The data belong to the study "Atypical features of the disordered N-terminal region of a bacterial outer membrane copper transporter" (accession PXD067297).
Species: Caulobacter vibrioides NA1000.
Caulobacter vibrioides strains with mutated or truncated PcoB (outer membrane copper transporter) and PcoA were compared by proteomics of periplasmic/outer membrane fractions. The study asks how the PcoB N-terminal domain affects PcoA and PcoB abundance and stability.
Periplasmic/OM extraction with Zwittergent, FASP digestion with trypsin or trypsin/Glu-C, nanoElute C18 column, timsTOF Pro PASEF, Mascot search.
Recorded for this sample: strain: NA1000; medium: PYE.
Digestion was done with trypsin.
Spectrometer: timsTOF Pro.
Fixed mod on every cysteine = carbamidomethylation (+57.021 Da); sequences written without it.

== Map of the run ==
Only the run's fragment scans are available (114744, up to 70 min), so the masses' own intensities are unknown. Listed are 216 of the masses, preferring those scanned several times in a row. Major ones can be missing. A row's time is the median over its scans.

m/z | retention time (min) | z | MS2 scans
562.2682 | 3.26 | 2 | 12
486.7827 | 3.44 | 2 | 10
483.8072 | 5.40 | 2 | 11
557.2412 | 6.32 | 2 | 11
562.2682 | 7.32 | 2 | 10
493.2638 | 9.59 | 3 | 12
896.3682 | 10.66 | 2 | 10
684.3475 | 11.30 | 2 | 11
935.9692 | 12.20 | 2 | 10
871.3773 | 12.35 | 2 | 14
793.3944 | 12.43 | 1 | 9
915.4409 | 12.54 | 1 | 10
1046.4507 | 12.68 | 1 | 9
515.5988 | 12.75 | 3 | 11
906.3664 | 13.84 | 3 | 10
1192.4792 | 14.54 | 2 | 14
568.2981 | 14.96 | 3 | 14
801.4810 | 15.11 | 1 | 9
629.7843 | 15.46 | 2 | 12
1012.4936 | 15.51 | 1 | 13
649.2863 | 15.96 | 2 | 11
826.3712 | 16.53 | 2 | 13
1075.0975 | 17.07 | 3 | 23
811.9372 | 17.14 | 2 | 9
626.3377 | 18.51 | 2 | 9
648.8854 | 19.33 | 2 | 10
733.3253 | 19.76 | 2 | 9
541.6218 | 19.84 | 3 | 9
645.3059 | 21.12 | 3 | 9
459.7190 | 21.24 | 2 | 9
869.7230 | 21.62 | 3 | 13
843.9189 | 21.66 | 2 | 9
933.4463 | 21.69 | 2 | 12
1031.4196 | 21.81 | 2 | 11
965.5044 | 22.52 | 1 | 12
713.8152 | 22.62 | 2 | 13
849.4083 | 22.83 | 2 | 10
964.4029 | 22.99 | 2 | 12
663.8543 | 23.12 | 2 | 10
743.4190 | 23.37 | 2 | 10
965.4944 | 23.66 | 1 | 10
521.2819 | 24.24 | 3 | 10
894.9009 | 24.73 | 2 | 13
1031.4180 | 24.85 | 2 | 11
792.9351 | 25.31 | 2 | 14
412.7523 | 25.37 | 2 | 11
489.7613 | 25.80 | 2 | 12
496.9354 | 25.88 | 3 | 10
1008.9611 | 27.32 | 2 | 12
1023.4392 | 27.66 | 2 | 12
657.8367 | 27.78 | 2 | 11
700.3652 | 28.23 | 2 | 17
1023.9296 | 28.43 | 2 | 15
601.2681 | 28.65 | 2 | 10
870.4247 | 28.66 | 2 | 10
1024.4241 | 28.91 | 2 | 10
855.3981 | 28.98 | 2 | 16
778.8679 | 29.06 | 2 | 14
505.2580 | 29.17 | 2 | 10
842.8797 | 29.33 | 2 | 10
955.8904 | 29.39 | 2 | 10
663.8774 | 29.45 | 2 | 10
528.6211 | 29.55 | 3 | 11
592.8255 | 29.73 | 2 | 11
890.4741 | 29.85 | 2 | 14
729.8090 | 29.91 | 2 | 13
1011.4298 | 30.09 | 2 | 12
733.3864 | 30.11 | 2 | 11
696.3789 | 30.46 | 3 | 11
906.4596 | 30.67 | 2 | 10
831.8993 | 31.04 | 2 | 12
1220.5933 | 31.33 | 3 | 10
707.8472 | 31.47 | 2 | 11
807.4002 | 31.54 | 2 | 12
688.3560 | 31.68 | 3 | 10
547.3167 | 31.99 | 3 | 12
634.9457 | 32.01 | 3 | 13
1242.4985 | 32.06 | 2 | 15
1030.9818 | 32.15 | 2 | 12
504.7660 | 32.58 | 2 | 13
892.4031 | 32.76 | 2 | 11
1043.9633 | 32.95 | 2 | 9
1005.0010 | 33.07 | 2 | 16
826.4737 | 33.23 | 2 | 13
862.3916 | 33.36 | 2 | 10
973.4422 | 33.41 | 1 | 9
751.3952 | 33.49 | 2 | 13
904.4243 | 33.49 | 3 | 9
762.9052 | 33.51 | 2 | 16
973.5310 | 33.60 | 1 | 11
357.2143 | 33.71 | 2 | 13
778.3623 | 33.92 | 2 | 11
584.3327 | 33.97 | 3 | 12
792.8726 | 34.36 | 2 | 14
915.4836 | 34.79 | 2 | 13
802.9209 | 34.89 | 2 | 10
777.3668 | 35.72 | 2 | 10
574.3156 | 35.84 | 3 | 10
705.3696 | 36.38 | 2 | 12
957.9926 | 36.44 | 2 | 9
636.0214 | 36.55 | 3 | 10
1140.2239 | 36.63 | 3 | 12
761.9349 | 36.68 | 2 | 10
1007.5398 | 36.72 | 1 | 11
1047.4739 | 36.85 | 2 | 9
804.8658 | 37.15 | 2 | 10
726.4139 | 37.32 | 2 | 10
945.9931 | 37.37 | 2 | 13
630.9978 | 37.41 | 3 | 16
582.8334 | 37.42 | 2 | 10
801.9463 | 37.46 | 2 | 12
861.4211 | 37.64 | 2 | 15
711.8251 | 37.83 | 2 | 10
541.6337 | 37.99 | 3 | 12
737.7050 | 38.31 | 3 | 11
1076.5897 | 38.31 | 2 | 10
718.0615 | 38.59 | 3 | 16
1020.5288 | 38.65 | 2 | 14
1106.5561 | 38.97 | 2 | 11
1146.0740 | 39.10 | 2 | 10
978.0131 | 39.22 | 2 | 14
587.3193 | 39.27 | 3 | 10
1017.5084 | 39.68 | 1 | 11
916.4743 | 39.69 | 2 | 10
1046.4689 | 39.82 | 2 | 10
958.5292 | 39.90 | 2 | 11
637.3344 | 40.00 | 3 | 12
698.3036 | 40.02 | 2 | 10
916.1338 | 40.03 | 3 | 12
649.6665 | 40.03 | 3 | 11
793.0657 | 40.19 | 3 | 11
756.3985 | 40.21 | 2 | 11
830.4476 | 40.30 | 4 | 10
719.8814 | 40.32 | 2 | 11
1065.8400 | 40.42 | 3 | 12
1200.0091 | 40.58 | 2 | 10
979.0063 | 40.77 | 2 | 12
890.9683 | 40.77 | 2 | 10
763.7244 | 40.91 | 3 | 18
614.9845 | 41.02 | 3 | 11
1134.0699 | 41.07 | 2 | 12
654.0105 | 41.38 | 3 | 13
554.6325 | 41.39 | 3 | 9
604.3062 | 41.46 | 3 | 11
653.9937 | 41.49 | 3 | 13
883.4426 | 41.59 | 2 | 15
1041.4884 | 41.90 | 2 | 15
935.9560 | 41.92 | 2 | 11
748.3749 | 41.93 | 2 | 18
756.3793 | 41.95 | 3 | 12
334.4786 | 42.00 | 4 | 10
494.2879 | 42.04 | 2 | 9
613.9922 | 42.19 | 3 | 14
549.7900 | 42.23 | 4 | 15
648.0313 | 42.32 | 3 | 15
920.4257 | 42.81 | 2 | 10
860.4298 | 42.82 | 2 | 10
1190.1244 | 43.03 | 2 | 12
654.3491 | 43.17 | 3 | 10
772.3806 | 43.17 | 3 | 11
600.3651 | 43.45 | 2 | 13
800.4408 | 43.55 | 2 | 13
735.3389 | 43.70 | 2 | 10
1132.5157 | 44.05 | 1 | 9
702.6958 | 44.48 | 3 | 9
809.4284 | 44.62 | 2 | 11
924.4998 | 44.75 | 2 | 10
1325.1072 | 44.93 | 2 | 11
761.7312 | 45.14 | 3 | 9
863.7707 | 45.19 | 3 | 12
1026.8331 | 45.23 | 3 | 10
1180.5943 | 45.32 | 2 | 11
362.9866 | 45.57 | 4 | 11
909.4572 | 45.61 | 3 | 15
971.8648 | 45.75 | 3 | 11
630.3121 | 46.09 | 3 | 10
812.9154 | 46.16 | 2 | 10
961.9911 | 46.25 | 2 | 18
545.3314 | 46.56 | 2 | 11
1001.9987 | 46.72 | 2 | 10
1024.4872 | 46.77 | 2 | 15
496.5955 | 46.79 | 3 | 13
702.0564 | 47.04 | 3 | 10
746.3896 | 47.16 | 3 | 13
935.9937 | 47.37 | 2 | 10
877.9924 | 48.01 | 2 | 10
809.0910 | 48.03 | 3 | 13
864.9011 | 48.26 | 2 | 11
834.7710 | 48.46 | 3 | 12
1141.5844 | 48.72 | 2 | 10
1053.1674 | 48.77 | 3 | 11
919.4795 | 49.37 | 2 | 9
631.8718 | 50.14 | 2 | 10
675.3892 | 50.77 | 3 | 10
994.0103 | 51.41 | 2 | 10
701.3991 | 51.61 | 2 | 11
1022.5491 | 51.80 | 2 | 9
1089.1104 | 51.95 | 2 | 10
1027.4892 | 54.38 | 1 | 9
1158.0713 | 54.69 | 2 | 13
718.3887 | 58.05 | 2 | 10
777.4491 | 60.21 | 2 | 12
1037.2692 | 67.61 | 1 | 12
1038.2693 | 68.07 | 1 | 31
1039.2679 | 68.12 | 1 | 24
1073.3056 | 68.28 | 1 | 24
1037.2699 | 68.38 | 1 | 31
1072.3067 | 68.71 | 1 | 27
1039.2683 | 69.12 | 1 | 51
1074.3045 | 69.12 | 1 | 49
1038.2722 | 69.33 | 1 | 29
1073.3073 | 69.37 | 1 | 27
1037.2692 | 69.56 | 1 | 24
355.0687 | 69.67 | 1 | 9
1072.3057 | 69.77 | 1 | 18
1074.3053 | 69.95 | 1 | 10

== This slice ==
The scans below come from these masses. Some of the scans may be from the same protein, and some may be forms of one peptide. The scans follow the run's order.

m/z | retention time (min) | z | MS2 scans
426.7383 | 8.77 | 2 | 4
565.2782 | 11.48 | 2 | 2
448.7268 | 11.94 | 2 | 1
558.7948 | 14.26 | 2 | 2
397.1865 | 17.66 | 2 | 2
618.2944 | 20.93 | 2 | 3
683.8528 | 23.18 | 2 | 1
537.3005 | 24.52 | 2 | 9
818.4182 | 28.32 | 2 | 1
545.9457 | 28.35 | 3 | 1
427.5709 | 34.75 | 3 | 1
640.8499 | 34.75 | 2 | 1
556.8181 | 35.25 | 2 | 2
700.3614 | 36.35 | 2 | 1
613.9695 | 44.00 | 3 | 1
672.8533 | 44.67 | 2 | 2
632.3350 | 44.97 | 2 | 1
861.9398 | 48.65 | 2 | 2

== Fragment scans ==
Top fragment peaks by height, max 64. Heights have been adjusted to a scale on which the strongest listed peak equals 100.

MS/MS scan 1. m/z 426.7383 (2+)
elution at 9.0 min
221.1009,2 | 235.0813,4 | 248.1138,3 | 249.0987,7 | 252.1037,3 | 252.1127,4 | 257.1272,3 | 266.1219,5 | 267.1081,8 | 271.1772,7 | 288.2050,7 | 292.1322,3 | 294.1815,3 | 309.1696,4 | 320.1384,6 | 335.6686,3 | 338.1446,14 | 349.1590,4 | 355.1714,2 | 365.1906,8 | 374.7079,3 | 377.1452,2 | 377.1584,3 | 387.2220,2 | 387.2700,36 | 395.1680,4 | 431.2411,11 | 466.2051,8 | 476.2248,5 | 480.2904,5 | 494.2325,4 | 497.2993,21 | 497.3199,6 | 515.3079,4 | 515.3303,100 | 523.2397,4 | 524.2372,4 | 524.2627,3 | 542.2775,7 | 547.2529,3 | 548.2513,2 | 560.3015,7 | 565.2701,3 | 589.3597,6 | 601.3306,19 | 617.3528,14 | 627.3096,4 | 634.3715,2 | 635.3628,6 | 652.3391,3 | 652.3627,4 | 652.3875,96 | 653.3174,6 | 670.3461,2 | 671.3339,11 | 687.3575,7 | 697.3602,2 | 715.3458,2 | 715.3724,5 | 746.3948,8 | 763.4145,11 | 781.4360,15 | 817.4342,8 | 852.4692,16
Potential peptides:
  AEHQVLR, probability 0.99
Source protein: histidine kinase (CCNA_01352, A0A0H3C728)
Peak annotations:
| m/z | ion |
|---|---|
| 515.3303 | y4 |
| 652.3875 | y5 |
| 387.2700 | y3 |
| 852.4692 | parent |
| 781.4360 | y6 |
| 338.1446 | b3 |
| 763.4145 | y6-18 |
| 466.2051 | b4 |
| 267.1081 | int(EH) |
| 365.1906 | int(HQV) |
| 271.1772 | y2-17 |
| 288.2050 | y2 |
| 249.0987 | int(EH-18) |
| 497.3199 | y4-18 |
| 635.3628 | y5-17 |
| 320.1384 | b3-18 |
| 494.2325 | int(EHQV) |
| 395.1680 | int(EHQ) |
| 377.1584 | int(EHQ-18) |
| 547.2529 | b5-18 |
| 565.2701 | b5 |
| 548.2513 | b5-17 |

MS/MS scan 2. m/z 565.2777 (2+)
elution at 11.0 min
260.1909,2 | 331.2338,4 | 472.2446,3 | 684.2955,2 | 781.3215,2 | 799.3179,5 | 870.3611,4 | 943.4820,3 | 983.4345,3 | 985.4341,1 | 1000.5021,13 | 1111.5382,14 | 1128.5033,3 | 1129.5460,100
Potential peptides:
  EGPERDDALK, probability 0.99
Source protein: histidine kinase (CCNA_01352, A0A0H3C728)
Peak annotations:
| m/z | ion |
|---|---|
| 1129.5460 | parent |
| 1000.5021 | y9 |
| 799.3179 | b7 |
| 331.2338 | y3 |
| 870.3611 | b8 |
| 943.4820 | y8 |
| 472.2446 | y8(2+) |
| 983.4345 | b9 |
| 684.2955 | b6 |

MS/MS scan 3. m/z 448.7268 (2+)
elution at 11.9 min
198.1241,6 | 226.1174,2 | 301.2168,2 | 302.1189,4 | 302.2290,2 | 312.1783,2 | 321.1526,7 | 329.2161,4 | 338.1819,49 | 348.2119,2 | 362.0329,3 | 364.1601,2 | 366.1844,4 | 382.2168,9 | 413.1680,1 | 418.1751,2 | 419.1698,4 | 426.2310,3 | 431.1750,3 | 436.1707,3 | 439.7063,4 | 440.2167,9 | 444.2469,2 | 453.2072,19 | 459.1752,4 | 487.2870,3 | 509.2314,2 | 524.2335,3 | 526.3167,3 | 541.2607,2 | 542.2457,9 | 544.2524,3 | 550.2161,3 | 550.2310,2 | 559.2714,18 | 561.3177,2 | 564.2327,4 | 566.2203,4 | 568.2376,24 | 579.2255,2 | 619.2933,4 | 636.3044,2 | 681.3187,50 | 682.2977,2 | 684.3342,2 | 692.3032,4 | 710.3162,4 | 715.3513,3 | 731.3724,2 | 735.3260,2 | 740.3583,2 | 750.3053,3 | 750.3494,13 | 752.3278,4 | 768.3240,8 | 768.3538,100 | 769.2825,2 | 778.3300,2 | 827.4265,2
Potential peptides:
  KSLDDYR, probability 0.99
Source protein: histidine kinase (CCNA_01352, A0A0H3C728)
Peak annotations:
| m/z | ion |
|---|---|
| 768.3538 | y6 |
| 681.3187 | y5 |
| 338.1819 | y2 |
| 568.2376 | y4 |
| 453.2072 | y3 |
| 559.2714 | b5 |
| 750.3494 | y6-18 |
| 440.2167 | parent-17(2+) |
| 542.2457 | b5-17 |
| 321.1526 | y2-17 |
| 198.1241 | b2-18 |
| 329.2161 | b3 |
| 431.1750 | int(SLDD) |
| 426.2310 | b4-18 |
| 550.2310 | y4-18 |
| 444.2469 | b4 |
| 541.2607 | b5-18 |

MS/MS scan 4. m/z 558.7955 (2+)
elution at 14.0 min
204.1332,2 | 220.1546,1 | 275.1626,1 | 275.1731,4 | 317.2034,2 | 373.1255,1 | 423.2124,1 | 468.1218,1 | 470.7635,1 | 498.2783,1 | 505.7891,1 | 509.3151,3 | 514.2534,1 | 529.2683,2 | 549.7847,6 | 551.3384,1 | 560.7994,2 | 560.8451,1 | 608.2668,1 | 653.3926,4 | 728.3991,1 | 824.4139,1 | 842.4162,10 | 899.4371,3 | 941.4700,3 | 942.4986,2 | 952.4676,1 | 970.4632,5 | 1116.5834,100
Potential peptides:
  RPLAAMSDGAK, probability 0.90
Source protein: histidine kinase (CCNA_01352, A0A0H3C728)
Peak annotations:
| m/z | ion |
|---|---|
| 1116.5834 | parent |
| 842.4162 | b8 |
| 549.7847 | parent-18(2+) |
| 970.4632 | b10 |
| 275.1731 | y3 |
| 509.3151 | b5 |
| 899.4371 | b9 |
| 423.2124 | y9-18(2+) |
| 952.4676 | b10-18 |
| 608.2668 | y6 |
| 824.4139 | b8-18 |

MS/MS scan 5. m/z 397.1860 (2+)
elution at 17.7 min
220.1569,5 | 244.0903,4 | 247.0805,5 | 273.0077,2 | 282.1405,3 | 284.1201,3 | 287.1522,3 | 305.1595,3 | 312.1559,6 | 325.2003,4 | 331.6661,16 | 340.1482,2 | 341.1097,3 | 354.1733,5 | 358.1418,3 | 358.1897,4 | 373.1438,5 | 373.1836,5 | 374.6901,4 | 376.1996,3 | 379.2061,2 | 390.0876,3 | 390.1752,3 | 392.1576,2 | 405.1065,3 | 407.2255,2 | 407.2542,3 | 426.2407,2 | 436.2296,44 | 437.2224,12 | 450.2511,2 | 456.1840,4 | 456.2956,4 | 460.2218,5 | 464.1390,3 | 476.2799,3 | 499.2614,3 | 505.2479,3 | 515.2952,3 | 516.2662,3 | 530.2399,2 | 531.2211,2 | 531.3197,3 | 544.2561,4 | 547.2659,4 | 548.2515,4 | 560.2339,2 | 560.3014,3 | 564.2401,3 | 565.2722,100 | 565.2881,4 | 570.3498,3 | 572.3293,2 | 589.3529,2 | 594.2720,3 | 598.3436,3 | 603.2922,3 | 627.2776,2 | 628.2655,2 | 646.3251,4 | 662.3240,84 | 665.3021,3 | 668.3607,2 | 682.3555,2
Potential peptides:
  MPEGGFR, probability 0.98
Source protein: histidine kinase (CCNA_01352, A0A0H3C728)
Peak annotations:
| m/z | ion |
|---|---|
| 565.2722 | y5 |
| 662.3240 | y6 |
| 436.2296 | y4 |
| 331.6661 | y6(2+) |
| 547.2659 | y5-18 |
| 244.0903 | int(EGG) |
| 305.1595 | y2-17 |
| 358.1418 | b3 |
| 379.2061 | y3 |

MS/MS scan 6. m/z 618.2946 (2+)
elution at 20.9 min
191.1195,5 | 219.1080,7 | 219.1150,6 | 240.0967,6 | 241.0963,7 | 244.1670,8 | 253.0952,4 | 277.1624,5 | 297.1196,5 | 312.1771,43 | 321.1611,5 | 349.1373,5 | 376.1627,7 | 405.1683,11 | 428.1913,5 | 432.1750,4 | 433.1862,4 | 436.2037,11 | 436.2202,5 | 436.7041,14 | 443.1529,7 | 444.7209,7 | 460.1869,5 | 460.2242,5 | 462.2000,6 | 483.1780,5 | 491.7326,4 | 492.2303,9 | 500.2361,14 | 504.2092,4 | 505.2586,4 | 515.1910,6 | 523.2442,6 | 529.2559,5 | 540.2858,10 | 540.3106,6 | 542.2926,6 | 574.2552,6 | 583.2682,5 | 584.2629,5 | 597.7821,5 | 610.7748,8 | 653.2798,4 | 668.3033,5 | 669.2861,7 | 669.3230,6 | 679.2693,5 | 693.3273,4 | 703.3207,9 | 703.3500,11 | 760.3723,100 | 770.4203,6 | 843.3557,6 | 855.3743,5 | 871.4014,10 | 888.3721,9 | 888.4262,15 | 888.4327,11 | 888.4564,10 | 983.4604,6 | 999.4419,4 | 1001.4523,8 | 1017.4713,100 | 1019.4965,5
Potential peptides:
  AFEQGYLDHR, probability 0.99
Source protein: histidine kinase (CCNA_01352, A0A0H3C728)
Peak annotations:
| m/z | ion |
|---|---|
| 1017.4713 | y8 |
| 760.3723 | y6 |
| 312.1771 | y2 |
| 500.2361 | y8-18(2+) |
| 436.2037 | y7-17(2+) |
| 888.4327 | y7 |
| 703.3500 | y5 |
| 540.2858 | y4 |
| 871.4014 | y7-17 |
| 444.7209 | y7(2+) |
| 219.1150 | b2 |
| 574.2552 | y9-17(2+) |
| 462.2000 | int(FEQG) |
| 191.1195 | a2 |
| 679.2693 | b6-17 |

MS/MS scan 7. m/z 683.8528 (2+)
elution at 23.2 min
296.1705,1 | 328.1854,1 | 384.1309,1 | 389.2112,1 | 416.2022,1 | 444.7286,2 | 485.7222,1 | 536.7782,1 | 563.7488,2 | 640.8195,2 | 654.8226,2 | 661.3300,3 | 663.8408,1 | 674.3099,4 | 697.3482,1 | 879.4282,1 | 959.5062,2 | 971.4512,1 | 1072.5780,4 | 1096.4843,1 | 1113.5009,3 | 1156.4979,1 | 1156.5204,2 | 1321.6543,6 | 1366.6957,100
Potential peptides:
  TRETADLYLER, probability 0.60
Source protein: histidine kinase (CCNA_01352, A0A0H3C728), if the peptide is right
Peak annotations:
| m/z | ion |
|---|---|
| 1366.6957 | parent |
| 674.3099 | b6 |

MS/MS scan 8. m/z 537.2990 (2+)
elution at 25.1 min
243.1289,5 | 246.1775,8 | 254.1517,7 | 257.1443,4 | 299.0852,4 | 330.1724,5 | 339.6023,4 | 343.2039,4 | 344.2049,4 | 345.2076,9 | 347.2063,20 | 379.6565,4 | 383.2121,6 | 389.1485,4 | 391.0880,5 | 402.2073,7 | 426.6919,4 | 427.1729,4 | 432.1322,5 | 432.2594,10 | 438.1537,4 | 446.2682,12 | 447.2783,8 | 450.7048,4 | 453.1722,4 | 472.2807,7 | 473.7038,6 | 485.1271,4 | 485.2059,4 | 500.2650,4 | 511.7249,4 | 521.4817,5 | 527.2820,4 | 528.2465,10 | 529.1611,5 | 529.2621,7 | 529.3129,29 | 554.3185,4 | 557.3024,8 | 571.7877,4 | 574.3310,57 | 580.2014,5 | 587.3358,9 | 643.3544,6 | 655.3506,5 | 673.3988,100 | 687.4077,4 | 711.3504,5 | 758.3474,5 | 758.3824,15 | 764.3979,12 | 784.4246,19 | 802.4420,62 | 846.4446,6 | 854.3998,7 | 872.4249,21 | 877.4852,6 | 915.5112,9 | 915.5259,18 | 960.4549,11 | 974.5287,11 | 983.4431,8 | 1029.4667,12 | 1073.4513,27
Potential peptides:
  ASLEVQVATR, probability 0.99
Source protein: histidine kinase (CCNA_01352, A0A0H3C728)
Peak annotations:
| m/z | ion |
|---|---|
| 673.3988 | y6 |
| 802.4420 | y7 |
| 574.3310 | y5 |
| 347.2063 | y3 |
| 784.4246 | y7-18 |
| 915.5259 | y8 |
| 446.2682 | y4 |
| 557.3024 | y5-17 |
| 254.1517 | b3-18 |

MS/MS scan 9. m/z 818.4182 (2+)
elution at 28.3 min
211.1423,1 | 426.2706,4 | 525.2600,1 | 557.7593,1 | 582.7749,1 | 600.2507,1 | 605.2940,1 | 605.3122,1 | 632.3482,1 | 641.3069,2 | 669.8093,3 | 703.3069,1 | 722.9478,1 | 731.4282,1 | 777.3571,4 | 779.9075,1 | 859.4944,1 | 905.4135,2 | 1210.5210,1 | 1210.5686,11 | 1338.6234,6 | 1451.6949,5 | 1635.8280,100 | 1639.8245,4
Potential peptides:
  ALIGAPHAQGDGEMLR, probability 0.90
Source protein: histidine kinase (CCNA_01352, A0A0H3C728)
Peak annotations:
| m/z | ion |
|---|---|
| 1635.8280 | parent |
| 1210.5686 | y11 |
| 1338.6234 | y13 |
| 1451.6949 | y14 |
| 777.3571 | y7 |
| 426.2706 | b5 |
| 669.8093 | y13(2+) |
| 905.4135 | y8 |
| 641.3069 | y12(2+) |
| 605.3122 | y5 |
| 703.3069 | y6-17 |
| 859.4944 | b9 |
| 731.4282 | b8 |

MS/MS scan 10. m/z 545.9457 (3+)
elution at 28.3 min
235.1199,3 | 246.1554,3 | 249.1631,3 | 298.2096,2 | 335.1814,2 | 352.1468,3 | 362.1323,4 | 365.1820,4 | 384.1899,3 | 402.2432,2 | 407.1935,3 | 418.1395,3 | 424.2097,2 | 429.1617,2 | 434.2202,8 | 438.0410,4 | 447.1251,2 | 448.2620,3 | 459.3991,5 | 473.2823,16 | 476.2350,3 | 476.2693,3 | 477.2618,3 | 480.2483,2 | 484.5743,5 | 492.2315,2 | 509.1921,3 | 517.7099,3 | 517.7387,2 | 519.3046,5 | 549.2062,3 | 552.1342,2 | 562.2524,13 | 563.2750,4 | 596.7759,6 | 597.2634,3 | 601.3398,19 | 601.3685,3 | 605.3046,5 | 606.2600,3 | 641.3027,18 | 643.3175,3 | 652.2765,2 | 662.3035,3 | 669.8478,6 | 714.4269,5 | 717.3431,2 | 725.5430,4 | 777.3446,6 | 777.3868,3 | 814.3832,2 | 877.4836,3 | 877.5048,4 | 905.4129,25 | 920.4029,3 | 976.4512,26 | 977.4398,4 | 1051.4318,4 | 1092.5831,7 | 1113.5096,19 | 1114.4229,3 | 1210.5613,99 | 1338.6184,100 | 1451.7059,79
Same neutral mass as scan 9, in a different charge state and at about the same time. Recurring here: scan 9's y5, y8, y11, y12(2+), y13 and y14.
Potential peptides:
  ALIGAPHAQGDGEMLR, probability 0.99
Source protein: histidine kinase (CCNA_01352, A0A0H3C728)
Peak annotations:
| m/z | ion |
|---|---|
| 1338.6184 | y13 |
| 1210.5613 | y11 |
| 1451.7059 | y14 |
| 976.4512 | y9 |
| 905.4129 | y8 |
| 1113.5096 | y10 |
| 641.3027 | y12(2+) |
| 596.7759 | y11-18(2+) |
| 484.5743 | y14(3+) |
| 605.3046 | y5 |
| 606.2600 | int(PHAQGD) |
| 235.1199 | int(PH) |
| 298.2096 | b3 |
| 717.3431 | y14-18(2+) |

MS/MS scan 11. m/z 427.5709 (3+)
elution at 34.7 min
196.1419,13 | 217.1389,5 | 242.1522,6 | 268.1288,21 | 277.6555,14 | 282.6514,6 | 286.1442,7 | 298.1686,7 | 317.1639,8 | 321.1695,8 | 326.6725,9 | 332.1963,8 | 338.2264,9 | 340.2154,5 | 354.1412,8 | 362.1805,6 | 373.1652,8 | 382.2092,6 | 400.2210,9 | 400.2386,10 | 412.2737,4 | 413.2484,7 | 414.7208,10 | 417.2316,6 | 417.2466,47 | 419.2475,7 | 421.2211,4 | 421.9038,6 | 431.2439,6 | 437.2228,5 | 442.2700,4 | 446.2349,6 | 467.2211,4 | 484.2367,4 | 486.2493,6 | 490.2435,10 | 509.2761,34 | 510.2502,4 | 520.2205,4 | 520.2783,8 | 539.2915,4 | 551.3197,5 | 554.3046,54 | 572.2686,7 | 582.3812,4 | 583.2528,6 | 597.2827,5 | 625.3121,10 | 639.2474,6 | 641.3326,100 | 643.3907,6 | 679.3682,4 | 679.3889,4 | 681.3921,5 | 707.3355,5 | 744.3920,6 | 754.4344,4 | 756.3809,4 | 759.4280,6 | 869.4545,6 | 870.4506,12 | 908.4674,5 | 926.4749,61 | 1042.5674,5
Potential peptides:
  QLLGDISHELR, probability 0.99
Source protein: histidine kinase (CCNA_01352, A0A0H3C728)
Peak annotations:
| m/z | ion |
|---|---|
| 641.3326 | y5 |
| 926.4749 | y8 |
| 554.3046 | y4 |
| 417.2466 | y3 |
| 509.2761 | b5-18 |
| 277.6555 | y4(2+) |
| 400.2210 | y3-17 |
| 354.1412 | int(SHE) |
| 321.1695 | y5(2+) |
| 520.2783 | y9(2+) |
| 242.1522 | b2 |
| 869.4545 | y7 |
| 908.4674 | y8-18 |
| 510.2502 | b5-17 |
| 754.4344 | y6 |

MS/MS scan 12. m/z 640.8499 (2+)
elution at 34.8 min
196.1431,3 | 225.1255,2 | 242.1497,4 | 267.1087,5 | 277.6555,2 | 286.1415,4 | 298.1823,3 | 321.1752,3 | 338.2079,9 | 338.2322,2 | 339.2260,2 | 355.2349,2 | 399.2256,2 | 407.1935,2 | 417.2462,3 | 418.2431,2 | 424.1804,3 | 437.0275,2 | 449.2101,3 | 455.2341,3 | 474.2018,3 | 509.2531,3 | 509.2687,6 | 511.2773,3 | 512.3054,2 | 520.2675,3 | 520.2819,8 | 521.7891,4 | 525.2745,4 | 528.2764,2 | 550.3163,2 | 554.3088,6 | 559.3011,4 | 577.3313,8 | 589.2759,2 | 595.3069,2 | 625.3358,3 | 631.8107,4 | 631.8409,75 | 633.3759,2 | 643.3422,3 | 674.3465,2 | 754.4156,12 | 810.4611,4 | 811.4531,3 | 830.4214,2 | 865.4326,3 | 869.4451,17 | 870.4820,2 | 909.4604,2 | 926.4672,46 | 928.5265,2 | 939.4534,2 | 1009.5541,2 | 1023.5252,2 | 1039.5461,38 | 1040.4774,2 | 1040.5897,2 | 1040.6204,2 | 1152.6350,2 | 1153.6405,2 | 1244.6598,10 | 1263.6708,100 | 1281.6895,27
Same neutral mass as scan 11, at another charge and at about the same time. Recurring here: that scan's b2, y3, y4, y5(2+), y7, y8 and y9(2+).
Potential peptides:
  QLLGDISHELR, probability 0.99
Source protein: histidine kinase (CCNA_01352, A0A0H3C728)
Peak annotations:
| m/z | ion |
|---|---|
| 631.8409 | parent-18(2+) |
| 926.4672 | y8 |
| 1039.5461 | y9 |
| 869.4451 | y7 |
| 754.4156 | y6 |
| 338.2079 | b3-17 |
| 520.2819 | y9(2+) |
| 554.3088 | y4 |
| 509.2687 | b5-18 |
| 267.1087 | int(HE) |
| 286.1415 | int(LGD) |
| 242.1497 | b2 |
| 417.2462 | y3 |
| 321.1752 | y5(2+) |
| 511.2773 | y9-18(2+) |
| 225.1255 | b2-17 |
| 399.2256 | int(LLGD) |
| 355.2349 | b3 |
| 909.4604 | y8-17 |
| 1153.6405 | y10 iso1 |
| 1152.6350 | y10 |

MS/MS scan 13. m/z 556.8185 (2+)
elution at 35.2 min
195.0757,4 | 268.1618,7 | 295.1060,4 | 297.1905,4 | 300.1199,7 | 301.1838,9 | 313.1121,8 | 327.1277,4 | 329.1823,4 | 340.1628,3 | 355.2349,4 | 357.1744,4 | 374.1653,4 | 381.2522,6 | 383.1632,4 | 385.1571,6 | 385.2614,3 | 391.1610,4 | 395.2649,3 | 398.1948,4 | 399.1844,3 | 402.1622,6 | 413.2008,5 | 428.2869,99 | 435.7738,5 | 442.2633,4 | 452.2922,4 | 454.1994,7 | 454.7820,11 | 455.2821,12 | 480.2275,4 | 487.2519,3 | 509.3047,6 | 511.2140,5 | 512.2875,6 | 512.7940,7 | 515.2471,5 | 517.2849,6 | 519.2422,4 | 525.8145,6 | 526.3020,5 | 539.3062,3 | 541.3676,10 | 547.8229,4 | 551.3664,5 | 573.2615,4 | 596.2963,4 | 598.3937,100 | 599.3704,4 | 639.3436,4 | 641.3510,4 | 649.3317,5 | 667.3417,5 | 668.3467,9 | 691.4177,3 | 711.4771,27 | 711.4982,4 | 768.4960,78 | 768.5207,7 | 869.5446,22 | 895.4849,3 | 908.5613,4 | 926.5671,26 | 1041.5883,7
Potential peptides:
  ADGTGLGLPIAK, probability 0.99
Source protein: histidine kinase (CCNA_01352, A0A0H3C728)
Peak annotations:
| m/z | ion |
|---|---|
| 598.3937 | y6 |
| 428.2869 | y4 |
| 768.4960 | y8 |
| 711.4771 | y7 |
| 926.5671 | y10 |
| 869.5446 | y9 |
| 455.2821 | y10-18(2+) iso1 |
| 454.7820 | y10-18(2+) |
| 541.3676 | y5 |
| 1041.5883 | y11 |
| 512.7940 | y11-17(2+) |
| 381.2522 | int(LGLP) |
| 402.1622 | b5 |
| 667.3417 | b8-18 |
| 515.2471 | b6 |
| 374.1653 | a5 |
| 327.1277 | b4-18 |
| 329.1823 | int(GTGL) |
| 908.5613 | y10-18 |
| 395.2649 | int(LPIA) |
| 487.2519 | a6 |
| 895.4849 | b10 |

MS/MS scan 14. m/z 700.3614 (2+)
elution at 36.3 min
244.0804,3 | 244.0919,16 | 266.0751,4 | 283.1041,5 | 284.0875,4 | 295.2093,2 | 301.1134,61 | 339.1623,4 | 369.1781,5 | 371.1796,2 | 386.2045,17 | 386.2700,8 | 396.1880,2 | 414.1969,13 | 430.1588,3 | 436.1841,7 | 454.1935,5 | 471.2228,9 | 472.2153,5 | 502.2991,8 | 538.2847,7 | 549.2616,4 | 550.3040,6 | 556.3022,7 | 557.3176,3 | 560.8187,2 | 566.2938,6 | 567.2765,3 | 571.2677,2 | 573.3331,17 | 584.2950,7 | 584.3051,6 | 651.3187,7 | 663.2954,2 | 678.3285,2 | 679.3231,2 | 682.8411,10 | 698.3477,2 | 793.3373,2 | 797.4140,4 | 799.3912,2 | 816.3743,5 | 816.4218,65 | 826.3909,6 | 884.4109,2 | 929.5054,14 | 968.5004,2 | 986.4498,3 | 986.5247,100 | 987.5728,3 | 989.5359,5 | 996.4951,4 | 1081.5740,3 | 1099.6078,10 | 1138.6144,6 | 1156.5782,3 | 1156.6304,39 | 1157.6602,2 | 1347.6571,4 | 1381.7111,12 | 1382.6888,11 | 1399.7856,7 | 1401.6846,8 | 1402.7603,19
Potential peptides:
  DQGIGINEADLVR, probability 0.99
Source protein: histidine kinase (CCNA_01352, A0A0H3C728)
Peak annotations:
| m/z | ion |
|---|---|
| 986.5247 | y9 |
| 816.4218 | y7 |
| 301.1134 | b3 |
| 1156.6304 | y11 |
| 573.3331 | y5 |
| 386.2045 | a4 |
| 244.0919 | b2 |
| 929.5054 | y8 |
| 414.1969 | b4 |
| 1099.6078 | y10 |
| 471.2228 | b5 |
| 502.2991 | y4 |
| 556.3022 | y5-17 |
| 584.3051 | b6 |
| 550.3040 | y10(2+) |
| 1138.6144 | y11-18 |
| 566.2938 | b6-18 |
| 454.1935 | b5-17 |
| 283.1041 | b3-18 |
| 284.0875 | b3-17 |
| 430.1588 | int(NEAD) |
| 567.2765 | b6-17 |
| 396.1880 | b4-18 |
| 799.3912 | y7-17 |
| 968.5004 | y9-18 |
| 698.3477 | b7 |

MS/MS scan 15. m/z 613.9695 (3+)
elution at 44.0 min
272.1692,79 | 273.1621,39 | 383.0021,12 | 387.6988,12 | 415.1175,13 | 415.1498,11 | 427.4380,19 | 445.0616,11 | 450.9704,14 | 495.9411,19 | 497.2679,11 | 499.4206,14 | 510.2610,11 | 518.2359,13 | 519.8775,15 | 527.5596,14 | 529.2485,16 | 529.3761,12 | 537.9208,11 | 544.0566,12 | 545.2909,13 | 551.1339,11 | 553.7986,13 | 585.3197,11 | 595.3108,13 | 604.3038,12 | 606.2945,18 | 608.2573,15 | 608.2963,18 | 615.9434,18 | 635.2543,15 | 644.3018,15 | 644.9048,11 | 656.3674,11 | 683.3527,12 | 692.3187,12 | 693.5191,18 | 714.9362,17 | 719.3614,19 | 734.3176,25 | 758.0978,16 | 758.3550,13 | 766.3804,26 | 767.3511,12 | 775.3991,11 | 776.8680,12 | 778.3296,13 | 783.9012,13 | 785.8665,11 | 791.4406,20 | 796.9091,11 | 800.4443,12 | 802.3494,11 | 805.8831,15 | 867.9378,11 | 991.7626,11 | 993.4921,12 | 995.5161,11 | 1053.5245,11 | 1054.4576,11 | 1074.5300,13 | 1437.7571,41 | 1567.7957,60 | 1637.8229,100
Potential peptides:
  SDAELLHLNLTDMDPR, probability 0.99
Source protein: histidine kinase (CCNA_01352, A0A0H3C728)
Peak annotations:
| m/z | ion |
|---|---|
| 1637.8229 | y14 |
| 272.1692 | y2 |
| 1437.7571 | y12 |
| 766.3804 | b7 |
| 734.3176 | y6 |
| 606.2945 | y10(2+) |
| 608.2963 | parent-17(3+) |
| 529.2485 | y9-17(2+) |
| 545.2909 | b10-17(2+) |
| 553.7986 | b10(2+) |
| 518.2359 | y4 |
| 783.9012 | y13(2+) |
| 595.3108 | b11-18(2+) |
| 1074.5300 | y9 |
| 993.4921 | b9 |
| 775.3991 | y13-17(2+) |
| 867.9378 | y15-18(2+) |

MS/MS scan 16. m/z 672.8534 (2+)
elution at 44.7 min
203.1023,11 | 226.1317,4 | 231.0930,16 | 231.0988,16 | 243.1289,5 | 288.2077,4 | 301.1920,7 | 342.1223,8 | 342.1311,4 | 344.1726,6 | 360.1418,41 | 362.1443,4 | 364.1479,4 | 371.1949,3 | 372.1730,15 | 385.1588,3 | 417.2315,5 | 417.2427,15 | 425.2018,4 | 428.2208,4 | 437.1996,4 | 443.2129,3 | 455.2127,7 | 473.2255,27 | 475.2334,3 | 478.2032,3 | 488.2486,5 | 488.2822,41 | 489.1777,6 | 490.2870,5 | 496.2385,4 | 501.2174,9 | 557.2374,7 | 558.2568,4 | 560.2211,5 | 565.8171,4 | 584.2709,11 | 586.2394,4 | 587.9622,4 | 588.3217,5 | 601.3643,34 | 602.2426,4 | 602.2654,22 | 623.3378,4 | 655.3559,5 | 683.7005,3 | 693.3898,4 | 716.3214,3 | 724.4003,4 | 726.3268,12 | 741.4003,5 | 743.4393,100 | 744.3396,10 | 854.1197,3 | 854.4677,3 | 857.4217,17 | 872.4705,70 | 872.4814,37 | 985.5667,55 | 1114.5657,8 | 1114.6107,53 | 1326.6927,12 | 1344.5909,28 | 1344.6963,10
Potential peptides:
  TEELEAALAELR, probability 0.99
Source protein: histidine kinase (CCNA_01352, A0A0H3C728)
Peak annotations:
| m/z | ion |
|---|---|
| 743.4393 | y7 |
| 985.5667 | y9 |
| 1114.6107 | y10 |
| 360.1418 | b3 |
| 488.2822 | y4 |
| 872.4814 | y8 |
| 601.3643 | y5 |
| 473.2255 | b4 |
| 602.2654 | b5 |
| 857.4217 | b8 |
| 231.0988 | b2 |
| 372.1730 | int(EEL) |
| 417.2427 | y3 |
| 726.3268 | b7-18 |
| 203.1023 | a2 |
| 1344.6963 | parent |
| 744.3396 | b7 |
| 501.2174 | int(EELE) |
| 455.2127 | b4-18 |
| 342.1311 | b3-18 |
| 288.2077 | y2 |
| 443.2129 | int(ELEA) |
| 854.4677 | y8-18 |

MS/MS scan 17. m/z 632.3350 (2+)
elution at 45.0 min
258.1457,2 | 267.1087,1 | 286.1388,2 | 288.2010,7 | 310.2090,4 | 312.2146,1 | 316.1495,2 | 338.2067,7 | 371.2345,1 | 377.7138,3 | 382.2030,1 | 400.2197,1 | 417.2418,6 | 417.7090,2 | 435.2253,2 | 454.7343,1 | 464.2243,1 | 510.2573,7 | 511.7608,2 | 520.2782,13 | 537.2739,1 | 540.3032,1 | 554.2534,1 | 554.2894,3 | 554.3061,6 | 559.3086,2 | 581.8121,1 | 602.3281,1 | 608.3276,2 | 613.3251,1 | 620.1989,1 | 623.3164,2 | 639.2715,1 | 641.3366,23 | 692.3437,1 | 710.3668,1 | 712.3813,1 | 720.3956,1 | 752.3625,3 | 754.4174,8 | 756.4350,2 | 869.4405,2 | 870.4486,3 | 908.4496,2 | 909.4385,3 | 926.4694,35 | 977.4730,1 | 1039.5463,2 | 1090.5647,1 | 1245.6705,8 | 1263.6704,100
Against scan 12, this peptide measures about 17.03 Da lighter. Shared peaks include that scan's y3, y4, y6, y7, y8, y9 and y9(2+). Shifted by that mass: scan 12's b3 to 338.2067.
Potential peptides:
  (pyro)-QLLGDISHELR, probability 0.99
Source protein: histidine kinase (CCNA_01352, A0A0H3C728)
Peak annotations:
| m/z | ion |
|---|---|
| 1263.6704 | parent |
| 926.4694 | y8 |
| 641.3366 | y5 |
| 520.2782 | y9(2+) |
| 754.4174 | y6 |
| 510.2573 | b5 |
| 288.2010 | y2 |
| 338.2067 | b3 |
| 554.3061 | y4 |
| 417.2418 | y3 |
| 310.2090 | a3 |
| 377.7138 | y6(2+) |
| 909.4385 | y8-17 |
| 623.3164 | y5-18 |
| 1039.5463 | y9 |
| 316.1495 | int(DIS) |
| 286.1388 | int(LGD) |
| 435.2253 | y7(2+) |
| 511.7608 | y9-17(2+) |
| 908.4496 | y8-18 |
| 869.4405 | y7 |
| 537.2739 | y4-17 |
| 454.7343 | y8-18(2+) |
| 710.3668 | b7 |
| 400.2197 | y3-17 |
| 267.1087 | int(HE) |

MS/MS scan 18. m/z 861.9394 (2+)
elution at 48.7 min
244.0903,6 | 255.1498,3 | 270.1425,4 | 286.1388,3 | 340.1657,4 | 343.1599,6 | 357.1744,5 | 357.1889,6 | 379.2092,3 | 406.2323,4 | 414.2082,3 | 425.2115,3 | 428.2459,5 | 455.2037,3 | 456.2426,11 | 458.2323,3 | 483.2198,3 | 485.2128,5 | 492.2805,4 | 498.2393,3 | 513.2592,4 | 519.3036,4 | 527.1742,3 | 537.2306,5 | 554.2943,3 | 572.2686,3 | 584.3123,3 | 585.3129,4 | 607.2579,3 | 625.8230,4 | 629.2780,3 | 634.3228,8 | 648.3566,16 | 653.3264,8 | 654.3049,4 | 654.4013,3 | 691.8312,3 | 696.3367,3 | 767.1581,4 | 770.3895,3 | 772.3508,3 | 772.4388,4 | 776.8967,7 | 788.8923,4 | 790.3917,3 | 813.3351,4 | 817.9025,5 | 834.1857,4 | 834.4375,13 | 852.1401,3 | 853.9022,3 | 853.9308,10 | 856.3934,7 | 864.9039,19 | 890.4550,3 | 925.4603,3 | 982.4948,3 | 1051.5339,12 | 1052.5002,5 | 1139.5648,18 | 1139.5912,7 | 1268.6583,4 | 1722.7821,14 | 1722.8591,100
Potential peptides:
  VAGDLQSAFWELSATK, probability 0.99
Source protein: histidine kinase (CCNA_01352, A0A0H3C728)
Peak annotations:
| m/z | ion |
|---|---|
| 1139.5648 | y10 |
| 648.3566 | y6 |
| 834.4375 | y7 |
| 456.2426 | b5 |
| 634.3228 | y11(2+) |
| 653.3264 | b7-18 |
| 776.8967 | y14(2+) |
| 343.1599 | b4 |
| 357.1744 | int(DLQ) |
| 406.2323 | y4 |
| 654.3049 | b7-17 |
| 519.3036 | y5 |
| 286.1388 | int(GDL) |
| 584.3123 | b6 |

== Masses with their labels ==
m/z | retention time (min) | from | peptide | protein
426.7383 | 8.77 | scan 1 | AEHQVLR | histidine kinase (A0A0H3C728)
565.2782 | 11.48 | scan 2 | EGPERDDALK | histidine kinase (A0A0H3C728)
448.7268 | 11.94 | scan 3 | KSLDDYR | histidine kinase (A0A0H3C728)
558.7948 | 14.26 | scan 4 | RPLAAMSDGAK | histidine kinase (A0A0H3C728)
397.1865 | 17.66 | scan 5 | MPEGGFR | histidine kinase (A0A0H3C728)
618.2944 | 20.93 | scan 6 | AFEQGYLDHR | histidine kinase (A0A0H3C728)
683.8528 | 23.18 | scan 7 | TRETADLYLER (uncertain) | histidine kinase (A0A0H3C728), if the peptide is right
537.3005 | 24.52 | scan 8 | ASLEVQVATR | histidine kinase (A0A0H3C728)
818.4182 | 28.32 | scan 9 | ALIGAPHAQGDGEMLR | histidine kinase (A0A0H3C728)
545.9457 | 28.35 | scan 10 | ALIGAPHAQGDGEMLR | histidine kinase (A0A0H3C728)
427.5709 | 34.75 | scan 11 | QLLGDISHELR | histidine kinase (A0A0H3C728)
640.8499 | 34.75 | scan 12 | QLLGDISHELR | histidine kinase (A0A0H3C728)
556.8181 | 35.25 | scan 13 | ADGTGLGLPIAK | histidine kinase (A0A0H3C728)
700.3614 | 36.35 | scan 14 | DQGIGINEADLVR | histidine kinase (A0A0H3C728)
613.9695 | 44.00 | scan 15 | SDAELLHLNLTDMDPR | histidine kinase (A0A0H3C728)
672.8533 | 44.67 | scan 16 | TEELEAALAELR | histidine kinase (A0A0H3C728)
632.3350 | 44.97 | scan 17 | (pyro)-QLLGDISHELR | histidine kinase (A0A0H3C728)
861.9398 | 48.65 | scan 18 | VAGDLQSAFWELSATK | histidine kinase (A0A0H3C728)

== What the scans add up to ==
- Scans 1, 2, 3, 4, 5, 6, 8, 9, 10, 11, 12, 13, 14, 15, 16, 17 and 18: 14 peptides of histidine kinase (CCNA_01352, A0A0H3C728). These scans cover residues 38-44, 47-62, 72-87, 117-126, 227-254, 282-303, 311-321, 339-345, 371-386, 466-478 and 494-505 of its 543 residues. Scan 7 may belong here too.